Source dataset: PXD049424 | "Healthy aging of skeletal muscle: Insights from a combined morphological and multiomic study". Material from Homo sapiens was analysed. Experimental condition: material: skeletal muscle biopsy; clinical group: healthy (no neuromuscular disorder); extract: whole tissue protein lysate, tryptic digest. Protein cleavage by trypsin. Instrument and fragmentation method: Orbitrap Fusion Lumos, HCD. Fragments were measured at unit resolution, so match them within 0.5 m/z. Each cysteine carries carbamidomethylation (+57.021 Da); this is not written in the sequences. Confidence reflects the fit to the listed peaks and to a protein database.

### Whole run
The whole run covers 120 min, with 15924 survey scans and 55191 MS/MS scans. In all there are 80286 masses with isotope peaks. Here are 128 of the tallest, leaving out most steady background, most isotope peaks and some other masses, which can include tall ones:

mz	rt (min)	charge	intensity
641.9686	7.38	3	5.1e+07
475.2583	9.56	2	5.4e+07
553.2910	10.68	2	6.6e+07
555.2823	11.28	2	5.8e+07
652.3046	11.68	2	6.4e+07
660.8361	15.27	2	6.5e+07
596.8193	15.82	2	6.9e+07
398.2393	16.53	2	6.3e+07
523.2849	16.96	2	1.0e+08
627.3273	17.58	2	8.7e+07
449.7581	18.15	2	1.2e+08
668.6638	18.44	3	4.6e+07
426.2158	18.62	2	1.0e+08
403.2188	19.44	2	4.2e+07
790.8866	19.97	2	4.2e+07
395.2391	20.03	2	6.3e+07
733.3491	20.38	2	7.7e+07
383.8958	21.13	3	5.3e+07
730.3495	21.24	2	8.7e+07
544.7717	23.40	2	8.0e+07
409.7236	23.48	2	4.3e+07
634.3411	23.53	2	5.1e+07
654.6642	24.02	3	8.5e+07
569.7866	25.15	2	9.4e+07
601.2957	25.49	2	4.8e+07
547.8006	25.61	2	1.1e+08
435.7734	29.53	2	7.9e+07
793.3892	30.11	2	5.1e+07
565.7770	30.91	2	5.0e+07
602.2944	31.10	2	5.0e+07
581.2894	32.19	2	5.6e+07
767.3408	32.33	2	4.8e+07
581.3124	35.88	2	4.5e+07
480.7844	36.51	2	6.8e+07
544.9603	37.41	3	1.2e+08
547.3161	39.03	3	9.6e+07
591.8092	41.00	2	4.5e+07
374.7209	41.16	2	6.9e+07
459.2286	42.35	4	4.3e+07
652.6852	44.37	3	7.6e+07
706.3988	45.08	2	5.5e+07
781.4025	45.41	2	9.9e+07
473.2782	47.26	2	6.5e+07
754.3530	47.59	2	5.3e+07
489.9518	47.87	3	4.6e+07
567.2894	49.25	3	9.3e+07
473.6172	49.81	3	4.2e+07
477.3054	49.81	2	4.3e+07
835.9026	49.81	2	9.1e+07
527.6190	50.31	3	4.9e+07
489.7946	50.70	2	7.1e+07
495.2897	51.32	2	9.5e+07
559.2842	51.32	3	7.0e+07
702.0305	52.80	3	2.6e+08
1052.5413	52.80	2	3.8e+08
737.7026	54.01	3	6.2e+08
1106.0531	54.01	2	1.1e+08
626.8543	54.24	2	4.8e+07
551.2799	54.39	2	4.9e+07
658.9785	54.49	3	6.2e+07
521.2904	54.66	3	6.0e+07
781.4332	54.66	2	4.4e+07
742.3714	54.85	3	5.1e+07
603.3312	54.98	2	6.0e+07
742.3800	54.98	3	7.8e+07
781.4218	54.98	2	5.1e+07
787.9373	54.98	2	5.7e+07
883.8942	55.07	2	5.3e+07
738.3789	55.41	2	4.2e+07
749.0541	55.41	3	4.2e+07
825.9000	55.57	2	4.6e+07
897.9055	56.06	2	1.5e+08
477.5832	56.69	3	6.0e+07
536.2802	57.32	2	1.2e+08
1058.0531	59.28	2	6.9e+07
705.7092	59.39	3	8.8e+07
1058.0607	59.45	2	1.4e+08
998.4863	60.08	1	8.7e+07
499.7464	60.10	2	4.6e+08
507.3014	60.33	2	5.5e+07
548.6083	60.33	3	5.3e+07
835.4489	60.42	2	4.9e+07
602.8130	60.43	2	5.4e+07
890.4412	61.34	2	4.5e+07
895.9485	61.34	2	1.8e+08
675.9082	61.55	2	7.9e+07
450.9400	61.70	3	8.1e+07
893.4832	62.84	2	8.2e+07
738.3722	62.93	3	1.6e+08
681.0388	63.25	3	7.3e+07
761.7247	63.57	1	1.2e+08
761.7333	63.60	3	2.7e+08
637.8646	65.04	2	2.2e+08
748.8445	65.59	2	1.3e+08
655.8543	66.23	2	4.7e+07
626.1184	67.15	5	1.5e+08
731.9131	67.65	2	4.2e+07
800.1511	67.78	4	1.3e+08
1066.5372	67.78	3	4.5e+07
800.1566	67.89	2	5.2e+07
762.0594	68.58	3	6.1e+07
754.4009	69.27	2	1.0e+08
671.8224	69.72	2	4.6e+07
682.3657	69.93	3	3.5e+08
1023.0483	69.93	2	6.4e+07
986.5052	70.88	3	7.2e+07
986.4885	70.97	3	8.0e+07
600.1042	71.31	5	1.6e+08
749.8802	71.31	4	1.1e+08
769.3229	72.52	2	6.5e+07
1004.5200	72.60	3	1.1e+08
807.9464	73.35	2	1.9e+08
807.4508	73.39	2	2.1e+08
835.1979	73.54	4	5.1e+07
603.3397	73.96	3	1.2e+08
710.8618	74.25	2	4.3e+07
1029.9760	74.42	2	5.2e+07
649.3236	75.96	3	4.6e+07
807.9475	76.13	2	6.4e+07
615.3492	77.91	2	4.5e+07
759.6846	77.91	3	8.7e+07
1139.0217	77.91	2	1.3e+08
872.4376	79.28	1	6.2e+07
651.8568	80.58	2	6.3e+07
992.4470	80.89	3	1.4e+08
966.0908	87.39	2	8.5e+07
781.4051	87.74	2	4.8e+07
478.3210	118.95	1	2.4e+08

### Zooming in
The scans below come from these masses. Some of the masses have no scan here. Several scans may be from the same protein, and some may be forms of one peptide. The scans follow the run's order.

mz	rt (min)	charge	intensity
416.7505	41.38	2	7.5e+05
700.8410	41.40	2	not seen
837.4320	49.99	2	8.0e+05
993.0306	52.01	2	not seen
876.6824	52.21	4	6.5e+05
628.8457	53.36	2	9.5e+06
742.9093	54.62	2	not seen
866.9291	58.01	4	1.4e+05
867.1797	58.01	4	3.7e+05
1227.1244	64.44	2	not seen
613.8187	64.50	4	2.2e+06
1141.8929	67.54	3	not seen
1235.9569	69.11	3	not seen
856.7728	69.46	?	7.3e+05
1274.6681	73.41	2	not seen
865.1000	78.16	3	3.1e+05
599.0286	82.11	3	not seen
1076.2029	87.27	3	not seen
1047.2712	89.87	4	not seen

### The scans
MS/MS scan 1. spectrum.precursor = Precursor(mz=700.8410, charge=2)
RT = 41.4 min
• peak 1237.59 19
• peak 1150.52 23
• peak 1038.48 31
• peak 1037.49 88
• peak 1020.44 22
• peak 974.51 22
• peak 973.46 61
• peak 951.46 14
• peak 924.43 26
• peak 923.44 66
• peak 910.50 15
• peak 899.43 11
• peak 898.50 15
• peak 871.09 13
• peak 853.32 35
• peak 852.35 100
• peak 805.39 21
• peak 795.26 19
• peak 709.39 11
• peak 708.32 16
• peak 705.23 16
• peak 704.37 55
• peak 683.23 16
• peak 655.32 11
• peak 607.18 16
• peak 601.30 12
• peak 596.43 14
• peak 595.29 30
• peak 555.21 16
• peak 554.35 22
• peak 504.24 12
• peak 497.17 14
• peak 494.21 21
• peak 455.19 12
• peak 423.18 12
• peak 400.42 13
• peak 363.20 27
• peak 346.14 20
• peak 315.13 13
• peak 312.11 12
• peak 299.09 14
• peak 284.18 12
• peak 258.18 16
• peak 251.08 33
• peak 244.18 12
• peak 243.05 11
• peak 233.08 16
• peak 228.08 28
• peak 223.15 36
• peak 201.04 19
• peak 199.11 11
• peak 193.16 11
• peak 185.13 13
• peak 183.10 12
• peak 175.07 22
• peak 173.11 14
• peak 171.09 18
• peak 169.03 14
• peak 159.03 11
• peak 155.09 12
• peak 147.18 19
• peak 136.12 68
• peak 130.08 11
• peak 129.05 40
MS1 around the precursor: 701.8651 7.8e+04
Explained peaks: y1 +K (147.18) | y3 +SE (363.20) | y4 +M (494.21) | y5 +T (595.29) | y6 +L (708.32) | y7 +S (795.26) | y8 +G (852.35) | y9 +A (923.44) | y10 +N (1037.49) | y11 +L (1150.52) | y12 +S (1237.59) | b2 +YS (251.08) | y1-H2O (129.05) | y2-H2O (258.18) | b2-H2O (233.08) | a2 (223.15) | b3-H2O or y3-NH3 (346.14) | b10-H2O or y10-NH3 (1020.44) | y5 isotope (596.43) | y8 isotope (853.32) | y9 isotope (924.43)
Best match: YSLNAGSLTMSEK - 99%
Source protein: UTP--glucose-1-phosphate uridylyltransferase (UGP2, Q16851)

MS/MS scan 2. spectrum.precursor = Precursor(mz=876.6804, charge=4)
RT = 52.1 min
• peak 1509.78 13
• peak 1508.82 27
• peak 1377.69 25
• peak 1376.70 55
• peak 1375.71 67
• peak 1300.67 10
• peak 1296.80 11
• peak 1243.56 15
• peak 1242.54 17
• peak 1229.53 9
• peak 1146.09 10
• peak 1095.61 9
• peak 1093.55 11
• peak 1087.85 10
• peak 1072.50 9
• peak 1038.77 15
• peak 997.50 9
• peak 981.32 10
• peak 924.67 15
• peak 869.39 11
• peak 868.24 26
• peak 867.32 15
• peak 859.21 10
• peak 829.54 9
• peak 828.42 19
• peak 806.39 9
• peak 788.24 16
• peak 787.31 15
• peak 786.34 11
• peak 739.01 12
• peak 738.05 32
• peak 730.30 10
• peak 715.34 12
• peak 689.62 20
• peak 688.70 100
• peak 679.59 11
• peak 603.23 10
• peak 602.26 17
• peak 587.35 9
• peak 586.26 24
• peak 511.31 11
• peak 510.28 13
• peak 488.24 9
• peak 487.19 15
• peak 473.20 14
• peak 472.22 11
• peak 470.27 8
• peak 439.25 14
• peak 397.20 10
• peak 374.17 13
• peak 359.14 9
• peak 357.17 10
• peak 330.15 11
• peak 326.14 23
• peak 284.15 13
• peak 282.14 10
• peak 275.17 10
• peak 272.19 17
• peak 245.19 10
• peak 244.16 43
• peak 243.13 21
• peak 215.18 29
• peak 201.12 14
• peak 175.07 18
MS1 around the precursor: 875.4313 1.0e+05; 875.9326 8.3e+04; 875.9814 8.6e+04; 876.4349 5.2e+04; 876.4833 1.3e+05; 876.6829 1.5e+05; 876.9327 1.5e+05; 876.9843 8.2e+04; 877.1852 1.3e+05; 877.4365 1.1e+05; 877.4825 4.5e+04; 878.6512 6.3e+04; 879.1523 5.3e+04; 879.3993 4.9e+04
Explained peaks: y2 +HK (284.15) | y3 +W (470.27) | y9 (1093.55) | y12 +PGQ (1375.71) | y12(2+) (688.70) | y13(2+) +V (738.05) | y19(2+) (1095.61) | y20(2+) +T (1146.09) | b2 +IE (243.13) | b29-H2O(2+) (1508.82) | a2 (215.18) | b8 or b16(2+) (828.42) | y12 isotope (1376.70)
Best match: IEPSSSQVAEGQTLDLN(deam)CVVPGQSHAQVTWHK - 60%; else IEPSSSQVAEGQTLDLNCVVPGQSHAQVTWHK isolated at M+1 - 20%; else IEPSSSQVAEGQTLDLNCVVPGQ(deam)SHAQVTWHK - 10%
Source protein: Basement membrane-specific heparan sulfate proteoglycan core protein (HSPG2, P98160)

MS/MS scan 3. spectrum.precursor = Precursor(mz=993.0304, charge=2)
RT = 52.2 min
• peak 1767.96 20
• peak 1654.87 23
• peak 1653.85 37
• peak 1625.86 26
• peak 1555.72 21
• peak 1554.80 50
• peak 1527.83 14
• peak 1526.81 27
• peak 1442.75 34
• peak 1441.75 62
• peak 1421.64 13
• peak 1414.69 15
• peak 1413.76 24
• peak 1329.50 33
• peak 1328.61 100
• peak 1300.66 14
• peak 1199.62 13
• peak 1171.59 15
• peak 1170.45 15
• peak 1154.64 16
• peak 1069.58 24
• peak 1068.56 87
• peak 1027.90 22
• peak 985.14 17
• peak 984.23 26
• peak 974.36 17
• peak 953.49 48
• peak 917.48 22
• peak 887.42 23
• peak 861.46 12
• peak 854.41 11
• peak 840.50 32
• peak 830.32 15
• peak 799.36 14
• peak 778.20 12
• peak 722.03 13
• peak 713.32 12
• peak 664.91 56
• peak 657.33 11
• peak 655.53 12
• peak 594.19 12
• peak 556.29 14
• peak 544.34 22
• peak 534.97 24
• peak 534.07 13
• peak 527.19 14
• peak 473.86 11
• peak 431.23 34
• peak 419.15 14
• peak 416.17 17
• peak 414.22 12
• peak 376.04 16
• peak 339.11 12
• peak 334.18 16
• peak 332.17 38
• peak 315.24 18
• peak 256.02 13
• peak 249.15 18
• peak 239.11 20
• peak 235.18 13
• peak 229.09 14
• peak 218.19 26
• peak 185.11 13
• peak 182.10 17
Explained peaks: y2 +AK (218.19) | y3 +N (332.17) | y4 +V (431.23) | y5 +I (544.34) | y6 +I (657.33) | y8 +ME (917.48) | b4 (527.19) | b7 +QNA (840.50) | b8 +I (953.49) | b9 +D (1068.56) | b9(2+) (534.97) | b11 +ME (1328.61) | b11(2+) (664.91) | b12 +I (1441.75) | b13 +I (1554.80) | b14 +V (1653.85) | b15 +N (1767.96) | y3-NH3 (315.24) | y4-NH3 (414.22) | a10 (1171.59) | a11 (1300.66) | a13 (1526.81) | a14 (1625.86) | b10 or y11-NH3 (1199.62) | precursor-H2O(2+) (984.23) | b9 isotope (1069.58) | b11 isotope (1329.50) | b12 isotope (1442.75) | b13 isotope (1555.72) | b14 isotope (1654.87)
Best match: RLQEQNAIDMEIIVNAK - 99%
Source protein: UTP--glucose-1-phosphate uridylyltransferase (UGP2, Q16851)

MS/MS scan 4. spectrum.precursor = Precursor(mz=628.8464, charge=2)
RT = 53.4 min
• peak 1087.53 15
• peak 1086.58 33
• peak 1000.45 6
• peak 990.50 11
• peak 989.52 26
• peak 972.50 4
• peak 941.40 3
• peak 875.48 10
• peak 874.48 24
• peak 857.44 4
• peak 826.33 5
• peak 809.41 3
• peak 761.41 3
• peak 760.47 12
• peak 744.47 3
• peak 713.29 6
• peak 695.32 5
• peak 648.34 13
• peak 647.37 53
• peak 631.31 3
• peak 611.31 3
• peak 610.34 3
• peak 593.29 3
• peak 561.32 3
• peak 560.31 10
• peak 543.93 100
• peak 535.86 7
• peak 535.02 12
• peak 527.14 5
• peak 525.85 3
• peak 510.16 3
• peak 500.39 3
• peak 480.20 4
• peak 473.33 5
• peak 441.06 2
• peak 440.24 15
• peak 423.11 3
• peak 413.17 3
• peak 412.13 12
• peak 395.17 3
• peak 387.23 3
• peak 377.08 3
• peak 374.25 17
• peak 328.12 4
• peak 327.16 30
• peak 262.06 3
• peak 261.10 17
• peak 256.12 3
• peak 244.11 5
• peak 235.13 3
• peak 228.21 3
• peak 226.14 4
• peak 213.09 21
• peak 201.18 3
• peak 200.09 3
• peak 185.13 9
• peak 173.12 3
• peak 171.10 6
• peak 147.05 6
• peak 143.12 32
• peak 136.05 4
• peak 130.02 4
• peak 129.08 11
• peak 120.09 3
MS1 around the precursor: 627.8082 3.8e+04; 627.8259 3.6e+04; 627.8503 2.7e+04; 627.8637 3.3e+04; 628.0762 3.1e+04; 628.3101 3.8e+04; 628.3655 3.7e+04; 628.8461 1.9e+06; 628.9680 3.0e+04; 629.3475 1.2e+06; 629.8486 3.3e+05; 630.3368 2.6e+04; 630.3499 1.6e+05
Explained peaks: y1 +K (147.05) | y2 +N (261.10) | y3 +L (374.25) | y4 +V (473.33) | y5 +S (560.31) | y6 +S (647.37) | y7 +I (760.47) | y8 +N (874.48) | y9 +D (989.52) | y10 +P (1086.58) | y10(2+) (543.93) | b2 +GL (171.10) | b6 (610.34) | y1-H2O (129.08) | y2-NH3 (244.11) | y8-NH3 (857.44) | y9-NH3 (972.50) | y10-H2O(2+) (535.02) | b5-NH3 (480.20) | b6-NH3 (593.29) | a2 (143.12) | y5 isotope (561.32) | y6 isotope (648.34) | y7 isotope (761.41) | y8 isotope (875.48) | y9 isotope (990.50) | y10 isotope (1087.53)
Best match: GLPDNISSVLNK - 99%
Source protein: UTP--glucose-1-phosphate uridylyltransferase (UGP2, Q16851)

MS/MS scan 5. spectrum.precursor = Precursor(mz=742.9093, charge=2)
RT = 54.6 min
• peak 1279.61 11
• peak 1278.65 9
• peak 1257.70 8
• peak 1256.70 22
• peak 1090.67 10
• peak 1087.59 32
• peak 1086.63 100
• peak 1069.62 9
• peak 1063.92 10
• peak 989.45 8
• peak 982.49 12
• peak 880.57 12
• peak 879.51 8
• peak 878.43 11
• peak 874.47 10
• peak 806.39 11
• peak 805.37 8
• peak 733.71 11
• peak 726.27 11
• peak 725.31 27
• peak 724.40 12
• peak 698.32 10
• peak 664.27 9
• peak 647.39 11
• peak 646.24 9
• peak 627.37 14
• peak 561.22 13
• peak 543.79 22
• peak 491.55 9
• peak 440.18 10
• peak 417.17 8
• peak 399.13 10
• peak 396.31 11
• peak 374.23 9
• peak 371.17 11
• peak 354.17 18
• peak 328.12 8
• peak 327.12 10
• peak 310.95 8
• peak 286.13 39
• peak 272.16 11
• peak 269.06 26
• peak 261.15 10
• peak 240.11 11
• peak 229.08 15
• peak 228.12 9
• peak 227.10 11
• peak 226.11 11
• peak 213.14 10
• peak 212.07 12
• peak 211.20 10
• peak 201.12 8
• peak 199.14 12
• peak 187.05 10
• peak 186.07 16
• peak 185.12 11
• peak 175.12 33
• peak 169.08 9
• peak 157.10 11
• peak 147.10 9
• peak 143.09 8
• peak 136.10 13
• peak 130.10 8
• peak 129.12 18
Compared with scan 4, the neutral mass is about 228.13 Da heavier. The peaks in common include that scan's y1, y2, y3, y6, y8, y9, y10 and y10(2+). Moved by the same mass: that scan's b2 to 399.13 (b4 here).
Explained peaks: y1 +K (147.10) | y2 +N (261.15) | y3 +L (374.23) | y6 +SSV (647.39) | y8 +NI (874.47) | y9 +D (989.45) | y10 +P (1086.63) | y10(2+) (543.79) | y12 +GL (1256.70) | b2 +AR(cit) (229.08) | b3 +G (286.13) | b4 +L (399.13) | b7 +PDN (725.31) | y1-H2O (129.12) | b2-H2O (211.20) | b2-NH3 (212.07) | b3-NH3 (269.06) | a2 (201.12) | a4 (371.17) | b7 isotope (726.27) | y10 isotope (1087.59) | y12 isotope (1257.70)
Best match: AR(cit)GLPDNISSVLNK - 90%
Source protein: UTP--glucose-1-phosphate uridylyltransferase (UGP2, Q16851)

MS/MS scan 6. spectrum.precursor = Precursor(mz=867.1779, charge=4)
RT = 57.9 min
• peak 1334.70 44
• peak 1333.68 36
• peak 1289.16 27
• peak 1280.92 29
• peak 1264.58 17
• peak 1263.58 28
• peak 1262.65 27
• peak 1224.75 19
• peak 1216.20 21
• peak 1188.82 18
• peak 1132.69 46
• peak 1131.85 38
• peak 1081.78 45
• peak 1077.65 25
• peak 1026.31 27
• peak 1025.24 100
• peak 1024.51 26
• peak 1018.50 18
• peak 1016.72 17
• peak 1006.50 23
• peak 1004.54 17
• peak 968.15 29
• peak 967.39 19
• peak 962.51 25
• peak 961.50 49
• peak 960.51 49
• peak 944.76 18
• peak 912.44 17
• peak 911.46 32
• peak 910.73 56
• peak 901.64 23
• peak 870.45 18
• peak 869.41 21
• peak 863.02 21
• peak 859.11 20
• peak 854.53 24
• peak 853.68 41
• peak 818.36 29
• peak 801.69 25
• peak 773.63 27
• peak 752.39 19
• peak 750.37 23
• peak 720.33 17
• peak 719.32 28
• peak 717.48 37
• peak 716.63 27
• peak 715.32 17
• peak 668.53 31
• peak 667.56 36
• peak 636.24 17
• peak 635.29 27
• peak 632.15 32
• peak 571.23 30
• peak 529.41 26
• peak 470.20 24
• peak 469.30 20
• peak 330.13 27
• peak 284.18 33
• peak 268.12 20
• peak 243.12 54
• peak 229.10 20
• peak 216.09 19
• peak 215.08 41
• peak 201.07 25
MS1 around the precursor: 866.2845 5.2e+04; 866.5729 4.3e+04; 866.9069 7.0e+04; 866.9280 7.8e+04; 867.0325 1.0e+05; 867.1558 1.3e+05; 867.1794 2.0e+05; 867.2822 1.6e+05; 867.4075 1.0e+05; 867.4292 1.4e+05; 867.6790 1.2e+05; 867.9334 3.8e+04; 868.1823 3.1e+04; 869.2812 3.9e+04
Explained peaks: y2 +HK (284.18) | y3 +W (470.20) | y4 +T (571.23) | y7 +AQV (869.41) | y8 +H (1006.50) | y9 +A (1077.65) | y11 +GQ(deam) (1263.58) | y12 +A (1334.70) | y13(2+) +V (717.48) | y17(2+) (967.39) | y18(2+) +D (1025.24) | y19(2+) +L (1081.78) | y20(2+) +T (1131.85) | y22(2+) +GQ (1224.75) | y23(2+) +E (1289.16) | b2 +IE (243.12) | b3 +S (330.13) | b7 (719.32) | b8 +V (818.36) | b10 +AE (1018.50) | b18(2+) (960.51) | a2 (215.08) | y16(2+) or y25-H2O(3+) (910.73) | precursor-H2O(4+) (863.02) | b7 isotope (720.33) | y11 isotope (1264.58)
Best match: IESSSSQVAEGQTLDLNCLVAGQ(deam)AHAQVTWHK - 60%; else IESSSSQVAEGQTLDLN(deam)CLVAGQAHAQVTWHK - 20%; else IESSSSQVAEGQTLDLNCLVAGQAHAQVTWHK isolated at M+1 - 10%
Source protein: Basement membrane-specific heparan sulfate proteoglycan core protein (HSPG2, P98160)

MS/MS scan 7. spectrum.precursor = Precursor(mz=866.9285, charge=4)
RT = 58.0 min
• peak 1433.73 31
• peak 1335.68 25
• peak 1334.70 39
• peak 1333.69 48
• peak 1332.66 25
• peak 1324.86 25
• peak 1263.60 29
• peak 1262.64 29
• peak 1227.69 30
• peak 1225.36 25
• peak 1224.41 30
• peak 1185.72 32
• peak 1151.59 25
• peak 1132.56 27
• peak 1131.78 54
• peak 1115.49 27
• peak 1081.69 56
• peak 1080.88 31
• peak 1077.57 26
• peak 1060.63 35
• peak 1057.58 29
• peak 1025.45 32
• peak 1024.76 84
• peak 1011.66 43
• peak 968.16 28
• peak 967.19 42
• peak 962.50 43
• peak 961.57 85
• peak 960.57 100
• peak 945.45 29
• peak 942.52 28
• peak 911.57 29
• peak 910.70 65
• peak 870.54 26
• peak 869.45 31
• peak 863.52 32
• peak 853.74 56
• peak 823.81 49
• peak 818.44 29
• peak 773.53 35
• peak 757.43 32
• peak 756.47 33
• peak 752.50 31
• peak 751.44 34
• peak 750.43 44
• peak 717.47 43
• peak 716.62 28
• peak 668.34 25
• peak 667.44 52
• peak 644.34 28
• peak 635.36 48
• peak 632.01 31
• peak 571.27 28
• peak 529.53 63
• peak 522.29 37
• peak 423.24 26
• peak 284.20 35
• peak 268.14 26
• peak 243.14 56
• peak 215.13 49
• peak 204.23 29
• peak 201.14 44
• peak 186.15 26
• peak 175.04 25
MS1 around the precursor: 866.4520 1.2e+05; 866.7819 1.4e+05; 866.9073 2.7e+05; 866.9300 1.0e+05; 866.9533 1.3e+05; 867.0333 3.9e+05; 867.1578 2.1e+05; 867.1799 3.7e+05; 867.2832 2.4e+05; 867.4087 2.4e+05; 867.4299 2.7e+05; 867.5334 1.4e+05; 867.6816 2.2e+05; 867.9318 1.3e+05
Explained peaks: y2 +HK (284.20) | y4 +TW (571.27) | y7 +AQV (869.45) | y9 +AH (1077.57) | y11 +GQ (1262.64) | y11(2+) (632.01) | y12 +A (1333.69) | y12(2+) (667.44) | y14(2+) +LV (773.53) | y16(2+) +NC (910.70) | y17(2+) +L (967.19) | y18(2+) +D (1024.76) | y19(2+) +L (1080.88) | y20(2+) +T (1131.78) | y22(2+) +GQ (1224.41) | b2 +IE (243.14) | b8 (818.44) | b16(2+) (823.81) | b18(2+) +NC (960.57) | a2 (215.13) | b11-H2O or b20-H2O(2+) (1057.58) | y11 isotope (1263.60) | y12 isotope (1334.70)
Best match: IESSSSQVAEGQTLDLNCLVAGQAHAQVTWHK - 99%
Source protein: Basement membrane-specific heparan sulfate proteoglycan core protein (HSPG2, P98160)

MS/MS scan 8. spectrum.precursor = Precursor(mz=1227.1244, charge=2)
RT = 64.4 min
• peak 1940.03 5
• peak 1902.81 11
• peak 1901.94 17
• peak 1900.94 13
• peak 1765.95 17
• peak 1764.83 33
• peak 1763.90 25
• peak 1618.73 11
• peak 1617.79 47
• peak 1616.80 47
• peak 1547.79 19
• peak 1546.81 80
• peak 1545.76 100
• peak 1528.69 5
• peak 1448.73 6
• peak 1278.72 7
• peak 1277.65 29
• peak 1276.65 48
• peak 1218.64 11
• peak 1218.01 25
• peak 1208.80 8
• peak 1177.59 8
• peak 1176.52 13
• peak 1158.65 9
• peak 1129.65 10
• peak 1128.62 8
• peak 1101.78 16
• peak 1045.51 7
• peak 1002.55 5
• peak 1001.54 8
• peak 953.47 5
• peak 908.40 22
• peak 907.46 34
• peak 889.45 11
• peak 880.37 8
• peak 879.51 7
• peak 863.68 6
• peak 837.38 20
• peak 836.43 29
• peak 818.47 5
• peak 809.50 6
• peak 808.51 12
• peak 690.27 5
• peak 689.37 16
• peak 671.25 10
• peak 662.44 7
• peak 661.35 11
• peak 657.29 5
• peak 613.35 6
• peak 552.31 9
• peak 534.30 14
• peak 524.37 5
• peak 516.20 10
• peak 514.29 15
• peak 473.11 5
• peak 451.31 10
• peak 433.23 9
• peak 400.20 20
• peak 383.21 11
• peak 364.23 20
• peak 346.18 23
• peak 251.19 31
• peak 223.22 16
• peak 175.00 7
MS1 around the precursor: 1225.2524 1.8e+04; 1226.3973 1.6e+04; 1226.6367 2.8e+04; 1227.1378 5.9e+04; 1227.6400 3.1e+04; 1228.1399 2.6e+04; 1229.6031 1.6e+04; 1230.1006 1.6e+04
Explained peaks: y1 +R (175.00) | y3 +PQ (400.20) | y4 +N (514.29) | y5 +V (613.35) | y9 (1001.54) | y10 +Q (1129.65) | y11 +F (1276.65) | y13 +GD (1448.73) | y14 +P (1545.76) | y15 +A (1616.80) | y16 +F (1763.90) | y17 +H (1900.94) | y19(2+) +ST (1045.51) | y20(2+) +I (1101.78) | b2 +HL (251.19) | b3 +I (364.23) | b4 +S (451.31) | b5 +T (552.31) | b6 +H (689.37) | b7 +F (836.43) | b8 +A (907.46) | b11 +PGD (1176.52) | y3-NH3 (383.21) | y14-NH3 (1528.69) | b3-H2O (346.18) | b4-H2O (433.23) | b5-H2O (534.30) | b6-H2O (671.25) | b7-H2O (818.47) | b8-H2O (889.45) | a2 (223.22) | a5 (524.37) | a6 (661.35) | a7 (808.51) | a8 (879.51) | b6 isotope (690.27) | b7 isotope (837.38) | b8 isotope (908.40) | y9 isotope (1002.55) | b11 isotope (1177.59) | y11 isotope (1277.65) | y14 isotope (1546.81) | y15 isotope (1617.79) | y16 isotope (1764.83) | y17 isotope (1901.94)
Best match: HLISTHFAPGDFQGFALVNPQR isolated at M+1 - 80%; else HLISTHFAPGDFQ(deam)GFALVNPQR - 5%
A deamidated peptide is hard to tell from a heavier isotope of the unmodified one.
Source protein: Basement membrane-specific heparan sulfate proteoglycan core protein (HSPG2, P98160)

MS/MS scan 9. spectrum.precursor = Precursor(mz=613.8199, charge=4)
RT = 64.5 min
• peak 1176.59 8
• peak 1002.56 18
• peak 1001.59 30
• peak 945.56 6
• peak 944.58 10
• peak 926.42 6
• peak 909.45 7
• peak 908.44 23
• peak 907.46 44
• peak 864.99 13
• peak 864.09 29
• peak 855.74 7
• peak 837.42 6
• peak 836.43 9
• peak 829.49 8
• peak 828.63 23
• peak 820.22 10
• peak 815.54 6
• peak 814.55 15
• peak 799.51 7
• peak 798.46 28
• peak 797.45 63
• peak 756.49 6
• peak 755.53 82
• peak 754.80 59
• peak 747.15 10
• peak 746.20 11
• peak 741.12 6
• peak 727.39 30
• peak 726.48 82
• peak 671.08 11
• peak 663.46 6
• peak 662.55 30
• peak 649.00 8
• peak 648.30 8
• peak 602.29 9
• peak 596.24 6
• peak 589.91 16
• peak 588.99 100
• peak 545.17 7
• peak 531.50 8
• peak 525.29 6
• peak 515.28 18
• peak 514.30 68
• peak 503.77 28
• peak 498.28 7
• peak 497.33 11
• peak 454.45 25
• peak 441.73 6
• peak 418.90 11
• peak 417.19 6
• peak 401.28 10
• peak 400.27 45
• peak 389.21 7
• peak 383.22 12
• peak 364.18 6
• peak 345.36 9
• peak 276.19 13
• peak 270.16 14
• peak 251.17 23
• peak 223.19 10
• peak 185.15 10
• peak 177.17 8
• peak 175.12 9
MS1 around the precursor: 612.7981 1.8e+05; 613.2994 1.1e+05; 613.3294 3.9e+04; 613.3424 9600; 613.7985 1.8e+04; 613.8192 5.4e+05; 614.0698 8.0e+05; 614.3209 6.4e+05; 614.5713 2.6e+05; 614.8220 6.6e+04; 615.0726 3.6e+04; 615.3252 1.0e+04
Explained peaks: y1 +R (175.12) | y3 +PQ (400.27) | y4 +N (514.30) | y6 +LV (726.48) | y7 +A (797.45) | y8 +F (944.58) | y9 +G (1001.59) | b2 +HL (251.17) | b3 +I (364.18) | b6(2+) +STH (345.36) | b7 +F (836.43) | b7(2+) (418.90) | b8 +A (907.46) | b8(2+) (454.45) | b10(2+) +PG (531.50) | b11 +D (1176.59) | b11(2+) (588.99) | b12(2+) +F (662.55) | b14(2+) +QG (754.80) | b14(3+) (503.77) | b15(2+) +F (828.63) | b16(2+) +A (864.09) | y3-NH3 (383.22) | y4-NH3 (497.33) | a2 (223.19) | y3 isotope (401.28) | y4 isotope (515.28) | y6 isotope (727.39) | y7 isotope (798.46) | b7 isotope (837.42) | b8 isotope (908.44) | y8 isotope (945.56) | y9 isotope (1002.56)
Best match: HLISTHFAPGDFQGFALVNPQR - 99%
Source protein: Basement membrane-specific heparan sulfate proteoglycan core protein (HSPG2, P98160)

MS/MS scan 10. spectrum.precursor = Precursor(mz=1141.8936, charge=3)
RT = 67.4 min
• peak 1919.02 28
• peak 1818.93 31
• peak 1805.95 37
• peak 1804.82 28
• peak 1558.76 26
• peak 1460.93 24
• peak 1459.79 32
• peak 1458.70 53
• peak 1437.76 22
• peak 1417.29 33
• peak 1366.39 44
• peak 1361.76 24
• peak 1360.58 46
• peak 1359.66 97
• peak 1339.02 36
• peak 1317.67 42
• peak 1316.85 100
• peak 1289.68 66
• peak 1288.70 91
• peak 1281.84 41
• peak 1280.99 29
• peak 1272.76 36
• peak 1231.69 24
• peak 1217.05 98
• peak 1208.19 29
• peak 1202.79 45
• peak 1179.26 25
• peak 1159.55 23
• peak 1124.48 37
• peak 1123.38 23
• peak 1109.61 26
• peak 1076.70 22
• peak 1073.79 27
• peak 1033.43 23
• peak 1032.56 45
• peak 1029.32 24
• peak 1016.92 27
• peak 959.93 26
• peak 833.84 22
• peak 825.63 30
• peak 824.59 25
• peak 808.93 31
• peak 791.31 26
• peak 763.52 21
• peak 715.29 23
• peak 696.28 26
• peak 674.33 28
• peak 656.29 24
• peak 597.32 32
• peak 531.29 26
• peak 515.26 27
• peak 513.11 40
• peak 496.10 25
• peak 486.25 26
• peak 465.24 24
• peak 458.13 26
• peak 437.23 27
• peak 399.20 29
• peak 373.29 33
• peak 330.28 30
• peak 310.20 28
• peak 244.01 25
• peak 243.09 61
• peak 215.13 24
Explained peaks: y2 +YK (310.20) | y4 +TW (597.32) | y5 +V (696.28) | y6 +Q (824.59) | y8 +HA (1032.56) | y10 +QA (1231.69) | y11 +G (1288.70) | y12 +A (1359.66) | y13 +V (1458.70) | y16 +SCV (1804.82) | y17(2+) +L (959.93) | y18(2+) +D (1016.92) | y19(2+) +L (1073.79) | y20(2+) +T (1124.48) | y22(2+) +GQ (1217.05) | y23(2+) +E (1280.99) | y24(2+) +A (1316.85) | y25(2+) +V (1366.39) | b2 +IE (243.09) | b3 +S (330.28) | b8 (791.31) | y21-H2O(2+) (1179.26) | b4-H2O (399.20) | b5-H2O (486.25) | b7-H2O (674.33) | b12-NH3 (1159.55) | a2 (215.13) | y8 isotope (1033.43) | y11 isotope (1289.68) | y12 isotope (1360.58) | y13 isotope (1459.79) | y16 isotope (1805.95)
Best match: IESSSSTVAEGQTLDLSCVVAGQAHAQVTWYK isolated at M+1 - 60%; else IESSSSTVAEGQTLDLSCVVAGQ(deam)AHAQVTWYK - 10%; else IESSSSTVAEGQTLDLSCVVAGQAHAQ(deam)VTWYK - 10%
Source protein: Basement membrane-specific heparan sulfate proteoglycan core protein (HSPG2, P98160), if the peptide is right

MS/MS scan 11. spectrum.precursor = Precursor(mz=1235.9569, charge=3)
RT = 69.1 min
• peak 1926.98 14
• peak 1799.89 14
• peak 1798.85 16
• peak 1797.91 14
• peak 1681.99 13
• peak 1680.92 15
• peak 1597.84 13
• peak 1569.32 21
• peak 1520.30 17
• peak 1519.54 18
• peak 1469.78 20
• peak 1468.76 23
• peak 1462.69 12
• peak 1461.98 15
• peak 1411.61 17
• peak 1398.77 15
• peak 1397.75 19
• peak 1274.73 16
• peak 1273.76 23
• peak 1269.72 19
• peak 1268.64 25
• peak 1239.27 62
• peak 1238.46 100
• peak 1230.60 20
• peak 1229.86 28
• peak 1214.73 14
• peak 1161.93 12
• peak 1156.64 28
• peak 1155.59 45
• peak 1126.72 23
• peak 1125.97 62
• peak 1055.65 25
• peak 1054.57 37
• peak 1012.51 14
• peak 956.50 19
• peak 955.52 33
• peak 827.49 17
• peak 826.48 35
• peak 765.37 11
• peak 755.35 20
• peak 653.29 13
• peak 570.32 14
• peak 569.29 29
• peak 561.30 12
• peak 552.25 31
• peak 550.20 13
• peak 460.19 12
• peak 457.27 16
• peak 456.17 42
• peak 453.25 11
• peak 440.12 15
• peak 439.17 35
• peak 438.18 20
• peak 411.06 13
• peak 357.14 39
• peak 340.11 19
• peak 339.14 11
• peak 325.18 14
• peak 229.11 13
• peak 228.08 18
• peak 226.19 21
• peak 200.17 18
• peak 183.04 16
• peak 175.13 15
Explained peaks: y1 +R (175.13) | y4 +ATL (460.19) | y5 +T (561.30) | y7 +GH (755.35) | y8 +A (826.48) | y9 +E (955.52) | y10 +V (1054.57) | y11 +T (1155.59) | y12 +L (1268.64) | y13 +E (1397.75) | y14 +A (1468.76) | y15 +E (1597.84) | y17 +AE (1797.91) | y18 +Q(deam) (1926.98) | y21(2+) +PQV (1125.97) | y22(2+) +A (1161.93) | y24(2+) +PG (1238.46) | y28(2+) (1411.61) | y29(2+) +T (1462.69) | y30(2+) +D (1519.54) | y31(2+) +V (1569.32) | b2 +QV (228.08) | b3 +E (357.14) | b4 +V (456.17) | b5 +I (569.29) | b10 (1012.51) | b12 +M(ox)A (1230.60) | b17 (1680.92) | b3-H2O (339.14) | b3-NH3 (340.11) | b4-H2O (438.18) | b4-NH3 (439.17) | b5-NH3 (552.25) | b7-H2O (765.37) | a2 (200.17) | b4 isotope (457.27) | b5 isotope (570.32) | y8 isotope (827.49) | y9 isotope (956.50) | y10 isotope (1055.65) | y11 isotope (1156.64) | y12 isotope (1269.72) | y13 isotope (1398.77) | y14 isotope (1469.78) | b17 isotope (1681.99) | y17 isotope (1798.85)
Best match: QVEVIVDTGAM(ox)APGAPQVQ(deam)AEEAELTVEAGHTATLR - 35%; else QVEVIVDTGAM(ox)APGAPQVQAEEAELTVEAGHTATLR isolated at M+1 - 30%; else QVEVIVDTGAMAP(ox)GAPQVQ(deam)AEEAELTVEAGHTATLR - 10%; else QVEVIVDTGAM(ox)APGAPQ(deam)VQAEEAELTVEAGHTATLR - 10%
Source protein: Basement membrane-specific heparan sulfate proteoglycan core protein (HSPG2, P98160)

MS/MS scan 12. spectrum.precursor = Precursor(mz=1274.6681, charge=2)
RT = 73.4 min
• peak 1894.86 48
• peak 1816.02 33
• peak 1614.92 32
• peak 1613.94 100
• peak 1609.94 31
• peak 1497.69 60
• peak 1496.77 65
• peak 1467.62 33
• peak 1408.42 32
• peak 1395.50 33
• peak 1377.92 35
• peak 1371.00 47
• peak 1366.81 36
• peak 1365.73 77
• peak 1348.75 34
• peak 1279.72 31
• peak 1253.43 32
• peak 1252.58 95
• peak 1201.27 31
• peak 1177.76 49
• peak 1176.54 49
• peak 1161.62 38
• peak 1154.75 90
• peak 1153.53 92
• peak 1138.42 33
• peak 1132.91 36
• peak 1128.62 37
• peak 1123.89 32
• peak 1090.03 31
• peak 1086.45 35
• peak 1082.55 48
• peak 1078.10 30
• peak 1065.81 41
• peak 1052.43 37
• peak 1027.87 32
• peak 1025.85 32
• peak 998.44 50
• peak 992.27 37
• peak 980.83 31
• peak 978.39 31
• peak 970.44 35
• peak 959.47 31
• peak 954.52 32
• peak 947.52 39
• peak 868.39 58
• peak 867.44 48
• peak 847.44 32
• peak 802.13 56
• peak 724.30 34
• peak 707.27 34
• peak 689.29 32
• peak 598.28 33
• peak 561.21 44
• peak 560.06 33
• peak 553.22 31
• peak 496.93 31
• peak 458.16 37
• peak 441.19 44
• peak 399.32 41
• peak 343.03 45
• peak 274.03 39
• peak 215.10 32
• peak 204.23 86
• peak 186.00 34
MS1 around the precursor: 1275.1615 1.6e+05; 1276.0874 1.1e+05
Explained peaks: y4 (458.16) | y8 (867.44) | y10 +SQ (1082.55) | y11 +A (1153.53) | y12 +V (1252.58) | y13 +L (1365.73) | y14 +M (1496.77) | y15 +I (1609.94) | y18 +GNN (1894.86) | y19(2+) +T (998.44) | b5 (553.22) | b10 (1052.43) | y12 isotope (1253.43) | y13 isotope (1366.81) | y14 isotope (1497.69)
Best match: PDVQITGNNIMLVASQPALQGPER - 90%
Source protein: Basement membrane-specific heparan sulfate proteoglycan core protein (HSPG2, P98160)

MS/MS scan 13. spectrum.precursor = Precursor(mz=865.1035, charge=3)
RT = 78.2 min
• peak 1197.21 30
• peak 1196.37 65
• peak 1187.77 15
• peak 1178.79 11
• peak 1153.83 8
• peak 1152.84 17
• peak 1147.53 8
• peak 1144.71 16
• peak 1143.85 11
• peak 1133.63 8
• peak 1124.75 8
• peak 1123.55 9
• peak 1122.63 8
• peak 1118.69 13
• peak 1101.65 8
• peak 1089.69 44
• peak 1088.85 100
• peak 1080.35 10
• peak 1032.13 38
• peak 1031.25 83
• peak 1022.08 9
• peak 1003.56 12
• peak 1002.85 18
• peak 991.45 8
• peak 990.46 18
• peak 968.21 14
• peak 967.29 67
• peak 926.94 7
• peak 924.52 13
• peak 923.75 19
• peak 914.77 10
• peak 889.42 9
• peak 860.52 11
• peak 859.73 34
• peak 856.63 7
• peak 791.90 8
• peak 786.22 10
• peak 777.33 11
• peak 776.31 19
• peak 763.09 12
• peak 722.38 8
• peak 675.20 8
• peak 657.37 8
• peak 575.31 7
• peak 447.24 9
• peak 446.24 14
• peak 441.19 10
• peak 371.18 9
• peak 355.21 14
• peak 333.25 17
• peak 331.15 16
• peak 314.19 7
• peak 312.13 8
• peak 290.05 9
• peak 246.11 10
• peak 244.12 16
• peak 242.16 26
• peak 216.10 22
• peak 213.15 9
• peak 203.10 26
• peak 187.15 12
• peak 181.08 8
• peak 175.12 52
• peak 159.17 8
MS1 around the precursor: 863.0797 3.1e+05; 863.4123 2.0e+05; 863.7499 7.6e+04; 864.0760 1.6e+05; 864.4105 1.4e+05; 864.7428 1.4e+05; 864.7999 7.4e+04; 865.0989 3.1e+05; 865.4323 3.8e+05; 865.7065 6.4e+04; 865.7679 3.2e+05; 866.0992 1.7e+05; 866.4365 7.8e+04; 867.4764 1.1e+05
Explained peaks: y2 +VK (246.11) | y3 +S (333.25) | y4 +L (446.24) | y5 +E (575.31) | y9 (1101.65) | y11(2+) +VI (657.37) | y12(2+) +E (722.38) | y13(2+) +Q (786.22) | y14(2+) +F (859.73) | y15(2+) +Q (923.75) | y16(2+) +S (967.29) | y17(2+) +A (1002.85) | y18(2+) +G (1031.25) | y19(2+) +D (1088.85) | y20(2+) +Q (1152.84) | y21(2+) +S (1196.37) | b2 +AM (203.10) | b3 +S (290.05) | y21-H2O(3+) (791.90) | a2 (175.12)
Best match: AMSQDGASQFQEVIRQELELSVK - 99%
Source protein: UTP--glucose-1-phosphate uridylyltransferase (UGP2, Q16851)

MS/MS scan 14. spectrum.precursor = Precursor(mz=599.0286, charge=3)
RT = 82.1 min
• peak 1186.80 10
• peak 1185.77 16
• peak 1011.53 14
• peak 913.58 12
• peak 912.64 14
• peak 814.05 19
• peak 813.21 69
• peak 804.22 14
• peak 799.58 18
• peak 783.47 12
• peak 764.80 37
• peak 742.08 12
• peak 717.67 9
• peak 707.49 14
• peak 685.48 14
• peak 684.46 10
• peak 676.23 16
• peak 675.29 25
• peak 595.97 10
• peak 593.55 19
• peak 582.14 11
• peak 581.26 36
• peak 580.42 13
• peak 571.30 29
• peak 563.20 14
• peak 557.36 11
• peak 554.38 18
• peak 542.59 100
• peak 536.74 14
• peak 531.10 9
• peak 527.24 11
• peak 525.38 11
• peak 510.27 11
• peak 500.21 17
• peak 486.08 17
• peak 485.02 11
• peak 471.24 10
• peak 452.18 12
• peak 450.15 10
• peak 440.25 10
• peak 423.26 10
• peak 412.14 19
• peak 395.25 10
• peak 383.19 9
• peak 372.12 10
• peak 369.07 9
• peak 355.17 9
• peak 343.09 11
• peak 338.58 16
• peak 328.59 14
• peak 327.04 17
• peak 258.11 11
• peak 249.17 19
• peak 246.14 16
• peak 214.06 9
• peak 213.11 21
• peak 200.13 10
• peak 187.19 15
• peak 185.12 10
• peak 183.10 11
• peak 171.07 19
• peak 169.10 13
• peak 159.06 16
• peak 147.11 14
Relative to scan 4, the neutral mass is about 538.39 Da heavier. Recurring here: that scan's b2 and y1. Shifted by that mass, divided by the ion's charge: scan 4's y2 to 799.58 (y7 here), y3 to 912.64 (y8 here), y4 to 1011.53 (y9 here), y6 to 1185.77 (y11 here), y10(2+) to 813.21 (y15(2+) here).
Explained peaks: y1 +K (147.11) | y2 +V (246.14) | y5 +LVV (557.36) | y6 +K (685.48) | y7 +N (799.58) | y8 +L (912.64) | y9 +V (1011.53) | y11 +SS (1185.77) | y11(2+) (593.55) | y14(2+) +DNI (764.80) | y14(3+) (510.27) | y15(2+) +P (813.21) | y15(3+) (542.59) | b2 +GL (171.07) | b4 +PD (383.19) | y11 isotope (1186.80)
Best match: GLPDNISSVLNKLVVVK - 99%
Source protein: UTP--glucose-1-phosphate uridylyltransferase (UGP2, Q16851)

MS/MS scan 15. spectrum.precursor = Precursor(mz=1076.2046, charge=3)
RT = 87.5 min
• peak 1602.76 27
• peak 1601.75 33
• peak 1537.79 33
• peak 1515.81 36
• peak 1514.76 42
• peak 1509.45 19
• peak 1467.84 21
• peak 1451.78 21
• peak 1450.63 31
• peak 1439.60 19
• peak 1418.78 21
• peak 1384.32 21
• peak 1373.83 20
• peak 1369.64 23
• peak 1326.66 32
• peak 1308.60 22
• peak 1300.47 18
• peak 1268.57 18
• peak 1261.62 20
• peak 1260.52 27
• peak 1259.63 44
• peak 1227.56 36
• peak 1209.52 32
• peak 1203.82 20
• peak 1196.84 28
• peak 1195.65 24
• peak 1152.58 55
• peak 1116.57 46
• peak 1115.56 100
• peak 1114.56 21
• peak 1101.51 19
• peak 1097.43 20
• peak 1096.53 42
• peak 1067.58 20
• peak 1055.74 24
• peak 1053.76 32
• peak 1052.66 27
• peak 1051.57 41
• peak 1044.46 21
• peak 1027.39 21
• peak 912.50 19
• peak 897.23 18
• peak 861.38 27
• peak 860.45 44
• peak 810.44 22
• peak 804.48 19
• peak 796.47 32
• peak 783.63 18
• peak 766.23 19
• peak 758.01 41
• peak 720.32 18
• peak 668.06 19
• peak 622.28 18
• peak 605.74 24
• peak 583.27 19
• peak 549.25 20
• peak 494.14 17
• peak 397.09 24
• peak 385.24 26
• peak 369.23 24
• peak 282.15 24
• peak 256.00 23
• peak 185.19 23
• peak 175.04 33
Explained peaks: y1 +R (175.04) | y3 +PI (385.24) | y8 (860.45) | y11 +PSA (1115.56) | y13 +GS (1259.63) | y16 +PSA (1514.76) | y16(2+) (758.01) | y17 +S (1601.75) | b10 (1027.39) | b11 +S (1114.56) | b12 +I (1227.56) | b13 +V (1326.66) | b14 +I (1439.60) | b4-H2O (397.09) | b8-NH3 (810.44) | b12-H2O (1209.52) | b13-H2O (1308.60) | b16-H2O(2+) (804.48) | b11-H2O or b23-H2O(2+) (1096.53) | y8 isotope (861.38) | y11 isotope (1116.57) | y13 isotope (1260.52) | y16 isotope (1515.81) | y17 isotope (1602.76)
Best match: ANN(deam)NIDALEASIVISVSPSAGSPSAP(ox)GSSMPIR - 65%; else ANNN(deam)IDALEASIVISVSPSAGSPSAPGSSM(ox)PIR - 10%; else ANN(deam)NIDALEASIVISVSPSAGSPSAPGSSM(ox)PIR - 5%; else AN(deam)NNIDALEASIVISVSPSAGSPSAPGSSM(ox)PIR - 5%
Same sequence; the site is what is uncertain.
Source protein: Basement membrane-specific heparan sulfate proteoglycan core protein (HSPG2, P98160)

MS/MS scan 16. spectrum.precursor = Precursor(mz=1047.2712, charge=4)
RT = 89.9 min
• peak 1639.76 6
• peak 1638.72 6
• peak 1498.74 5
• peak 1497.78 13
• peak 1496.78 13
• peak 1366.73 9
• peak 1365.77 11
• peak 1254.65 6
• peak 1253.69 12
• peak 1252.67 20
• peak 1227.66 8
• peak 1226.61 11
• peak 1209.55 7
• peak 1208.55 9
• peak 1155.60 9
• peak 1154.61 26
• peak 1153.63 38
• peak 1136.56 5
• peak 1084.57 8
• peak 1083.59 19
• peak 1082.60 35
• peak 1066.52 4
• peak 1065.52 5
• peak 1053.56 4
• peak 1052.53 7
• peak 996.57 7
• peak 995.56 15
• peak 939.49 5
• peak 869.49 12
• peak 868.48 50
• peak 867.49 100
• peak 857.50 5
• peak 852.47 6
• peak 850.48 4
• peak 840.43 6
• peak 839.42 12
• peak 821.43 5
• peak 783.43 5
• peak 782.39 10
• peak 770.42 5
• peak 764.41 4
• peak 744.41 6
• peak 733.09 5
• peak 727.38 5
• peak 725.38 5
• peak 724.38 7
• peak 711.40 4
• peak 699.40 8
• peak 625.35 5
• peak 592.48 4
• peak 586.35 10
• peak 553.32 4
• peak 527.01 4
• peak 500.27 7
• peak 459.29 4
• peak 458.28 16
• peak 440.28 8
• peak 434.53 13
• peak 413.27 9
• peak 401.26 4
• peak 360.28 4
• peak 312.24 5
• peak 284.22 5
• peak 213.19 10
Against scan 12, the neutral mass is about 1637.73 Da heavier. Recurring here: scan 12's y4, y8, y10, y11, y12, y13 and y14.
Explained peaks: y3 +PER (401.26) | y4 +G (458.28) | y5 +Q (586.35) | y6 +L (699.40) | y7 +A (770.42) | y8 +P (867.49) | y8(2+) (434.53) | y9 +Q (995.56) | y10 +S (1082.60) | y11 +A (1153.63) | y12 +V (1252.67) | y13 +L (1365.77) | y14 +M (1496.78) | b8 (857.50) | b12 (1226.61) | b16 (1638.72) | y4-H2O (440.28) | y8-NH3 (850.48) | y11-NH3 (1136.56) | b3-H2O (360.28) | b6-H2O (711.40) | b7-H2O (782.39) | b8-H2O (839.42) | b12-H2O (1208.55) | y4 isotope (459.29) | b7-H2O isotope (783.43) | b8-H2O isotope (840.43) | y8 isotope (868.48) | y9 isotope (996.57) | y10 isotope (1083.59) | y11 isotope (1154.61) | b12 isotope (1227.66) | y12 isotope (1253.69) | y13 isotope (1366.73) | y14 isotope (1497.78) | b16 isotope (1639.76)
Best match: YTLSYTAGPQGSPLSDPDVQITGNNIMLVASQPALQGPER - 90%
Source protein: Basement membrane-specific heparan sulfate proteoglycan core protein (HSPG2, P98160)

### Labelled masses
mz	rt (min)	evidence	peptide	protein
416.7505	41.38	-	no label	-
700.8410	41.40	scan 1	YSLNAGSLTMSEK	UGP2
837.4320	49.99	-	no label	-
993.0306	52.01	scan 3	RLQEQNAIDMEIIVNAK	UGP2
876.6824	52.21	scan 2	IEPSSSQVAEGQTLDLN(deam)CVVPGQSHAQVTWHK (modification uncertain)	HSPG2
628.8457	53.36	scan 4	GLPDNISSVLNK	UGP2
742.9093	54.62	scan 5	AR(cit)GLPDNISSVLNK	UGP2
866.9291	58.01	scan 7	IESSSSQVAEGQTLDLNCLVAGQAHAQVTWHK	HSPG2
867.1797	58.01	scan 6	IESSSSQVAEGQTLDLNCLVAGQ(deam)AHAQVTWHK (modification uncertain)	HSPG2
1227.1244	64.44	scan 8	HLISTHFAPGDFQGFALVNPQR isolated at M+1 (uncertain)	HSPG2
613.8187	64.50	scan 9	HLISTHFAPGDFQGFALVNPQR	HSPG2
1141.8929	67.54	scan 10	IESSSSTVAEGQTLDLSCVVAGQAHAQVTWYK isolated at M+1 (uncertain)	HSPG2, if the peptide is right
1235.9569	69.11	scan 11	QVEVIVDTGAM(ox)APGAPQVQ(deam)AEEAELTVEAGHTATLR (modification uncertain)	HSPG2
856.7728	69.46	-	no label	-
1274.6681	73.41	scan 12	PDVQITGNNIMLVASQPALQGPER	HSPG2
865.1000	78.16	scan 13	AMSQDGASQFQEVIRQELELSVK	UGP2
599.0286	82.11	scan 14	GLPDNISSVLNKLVVVK	UGP2
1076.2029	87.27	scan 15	ANN(deam)NIDALEASIVISVSPSAGSPSAP(ox)GSSMPIR (site uncertain)	HSPG2
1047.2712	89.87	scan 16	YTLSYTAGPQGSPLSDPDVQITGNNIMLVASQPALQGPER	HSPG2

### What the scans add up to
- Scans 1, 3, 4, 5, 13 and 14: 6 peptides of UTP--glucose-1-phosphate uridylyltransferase (UGP2, Q16851). These scans cover residues 11-33, 94-112, 341-357 and 409-421 of its 508 residues.
- Scans 2, 6, 7, 8, 9, 11, 12, 15 and 16: 7 peptides of Basement membrane-specific heparan sulfate proteoglycan core protein (HSPG2, P98160). These scans cover residues 1342-1363, 1417-1456, 2345-2376, 2441-2472, 2698-2730 and 3197-3232 of its 4391 residues. Scan 10 may belong here too.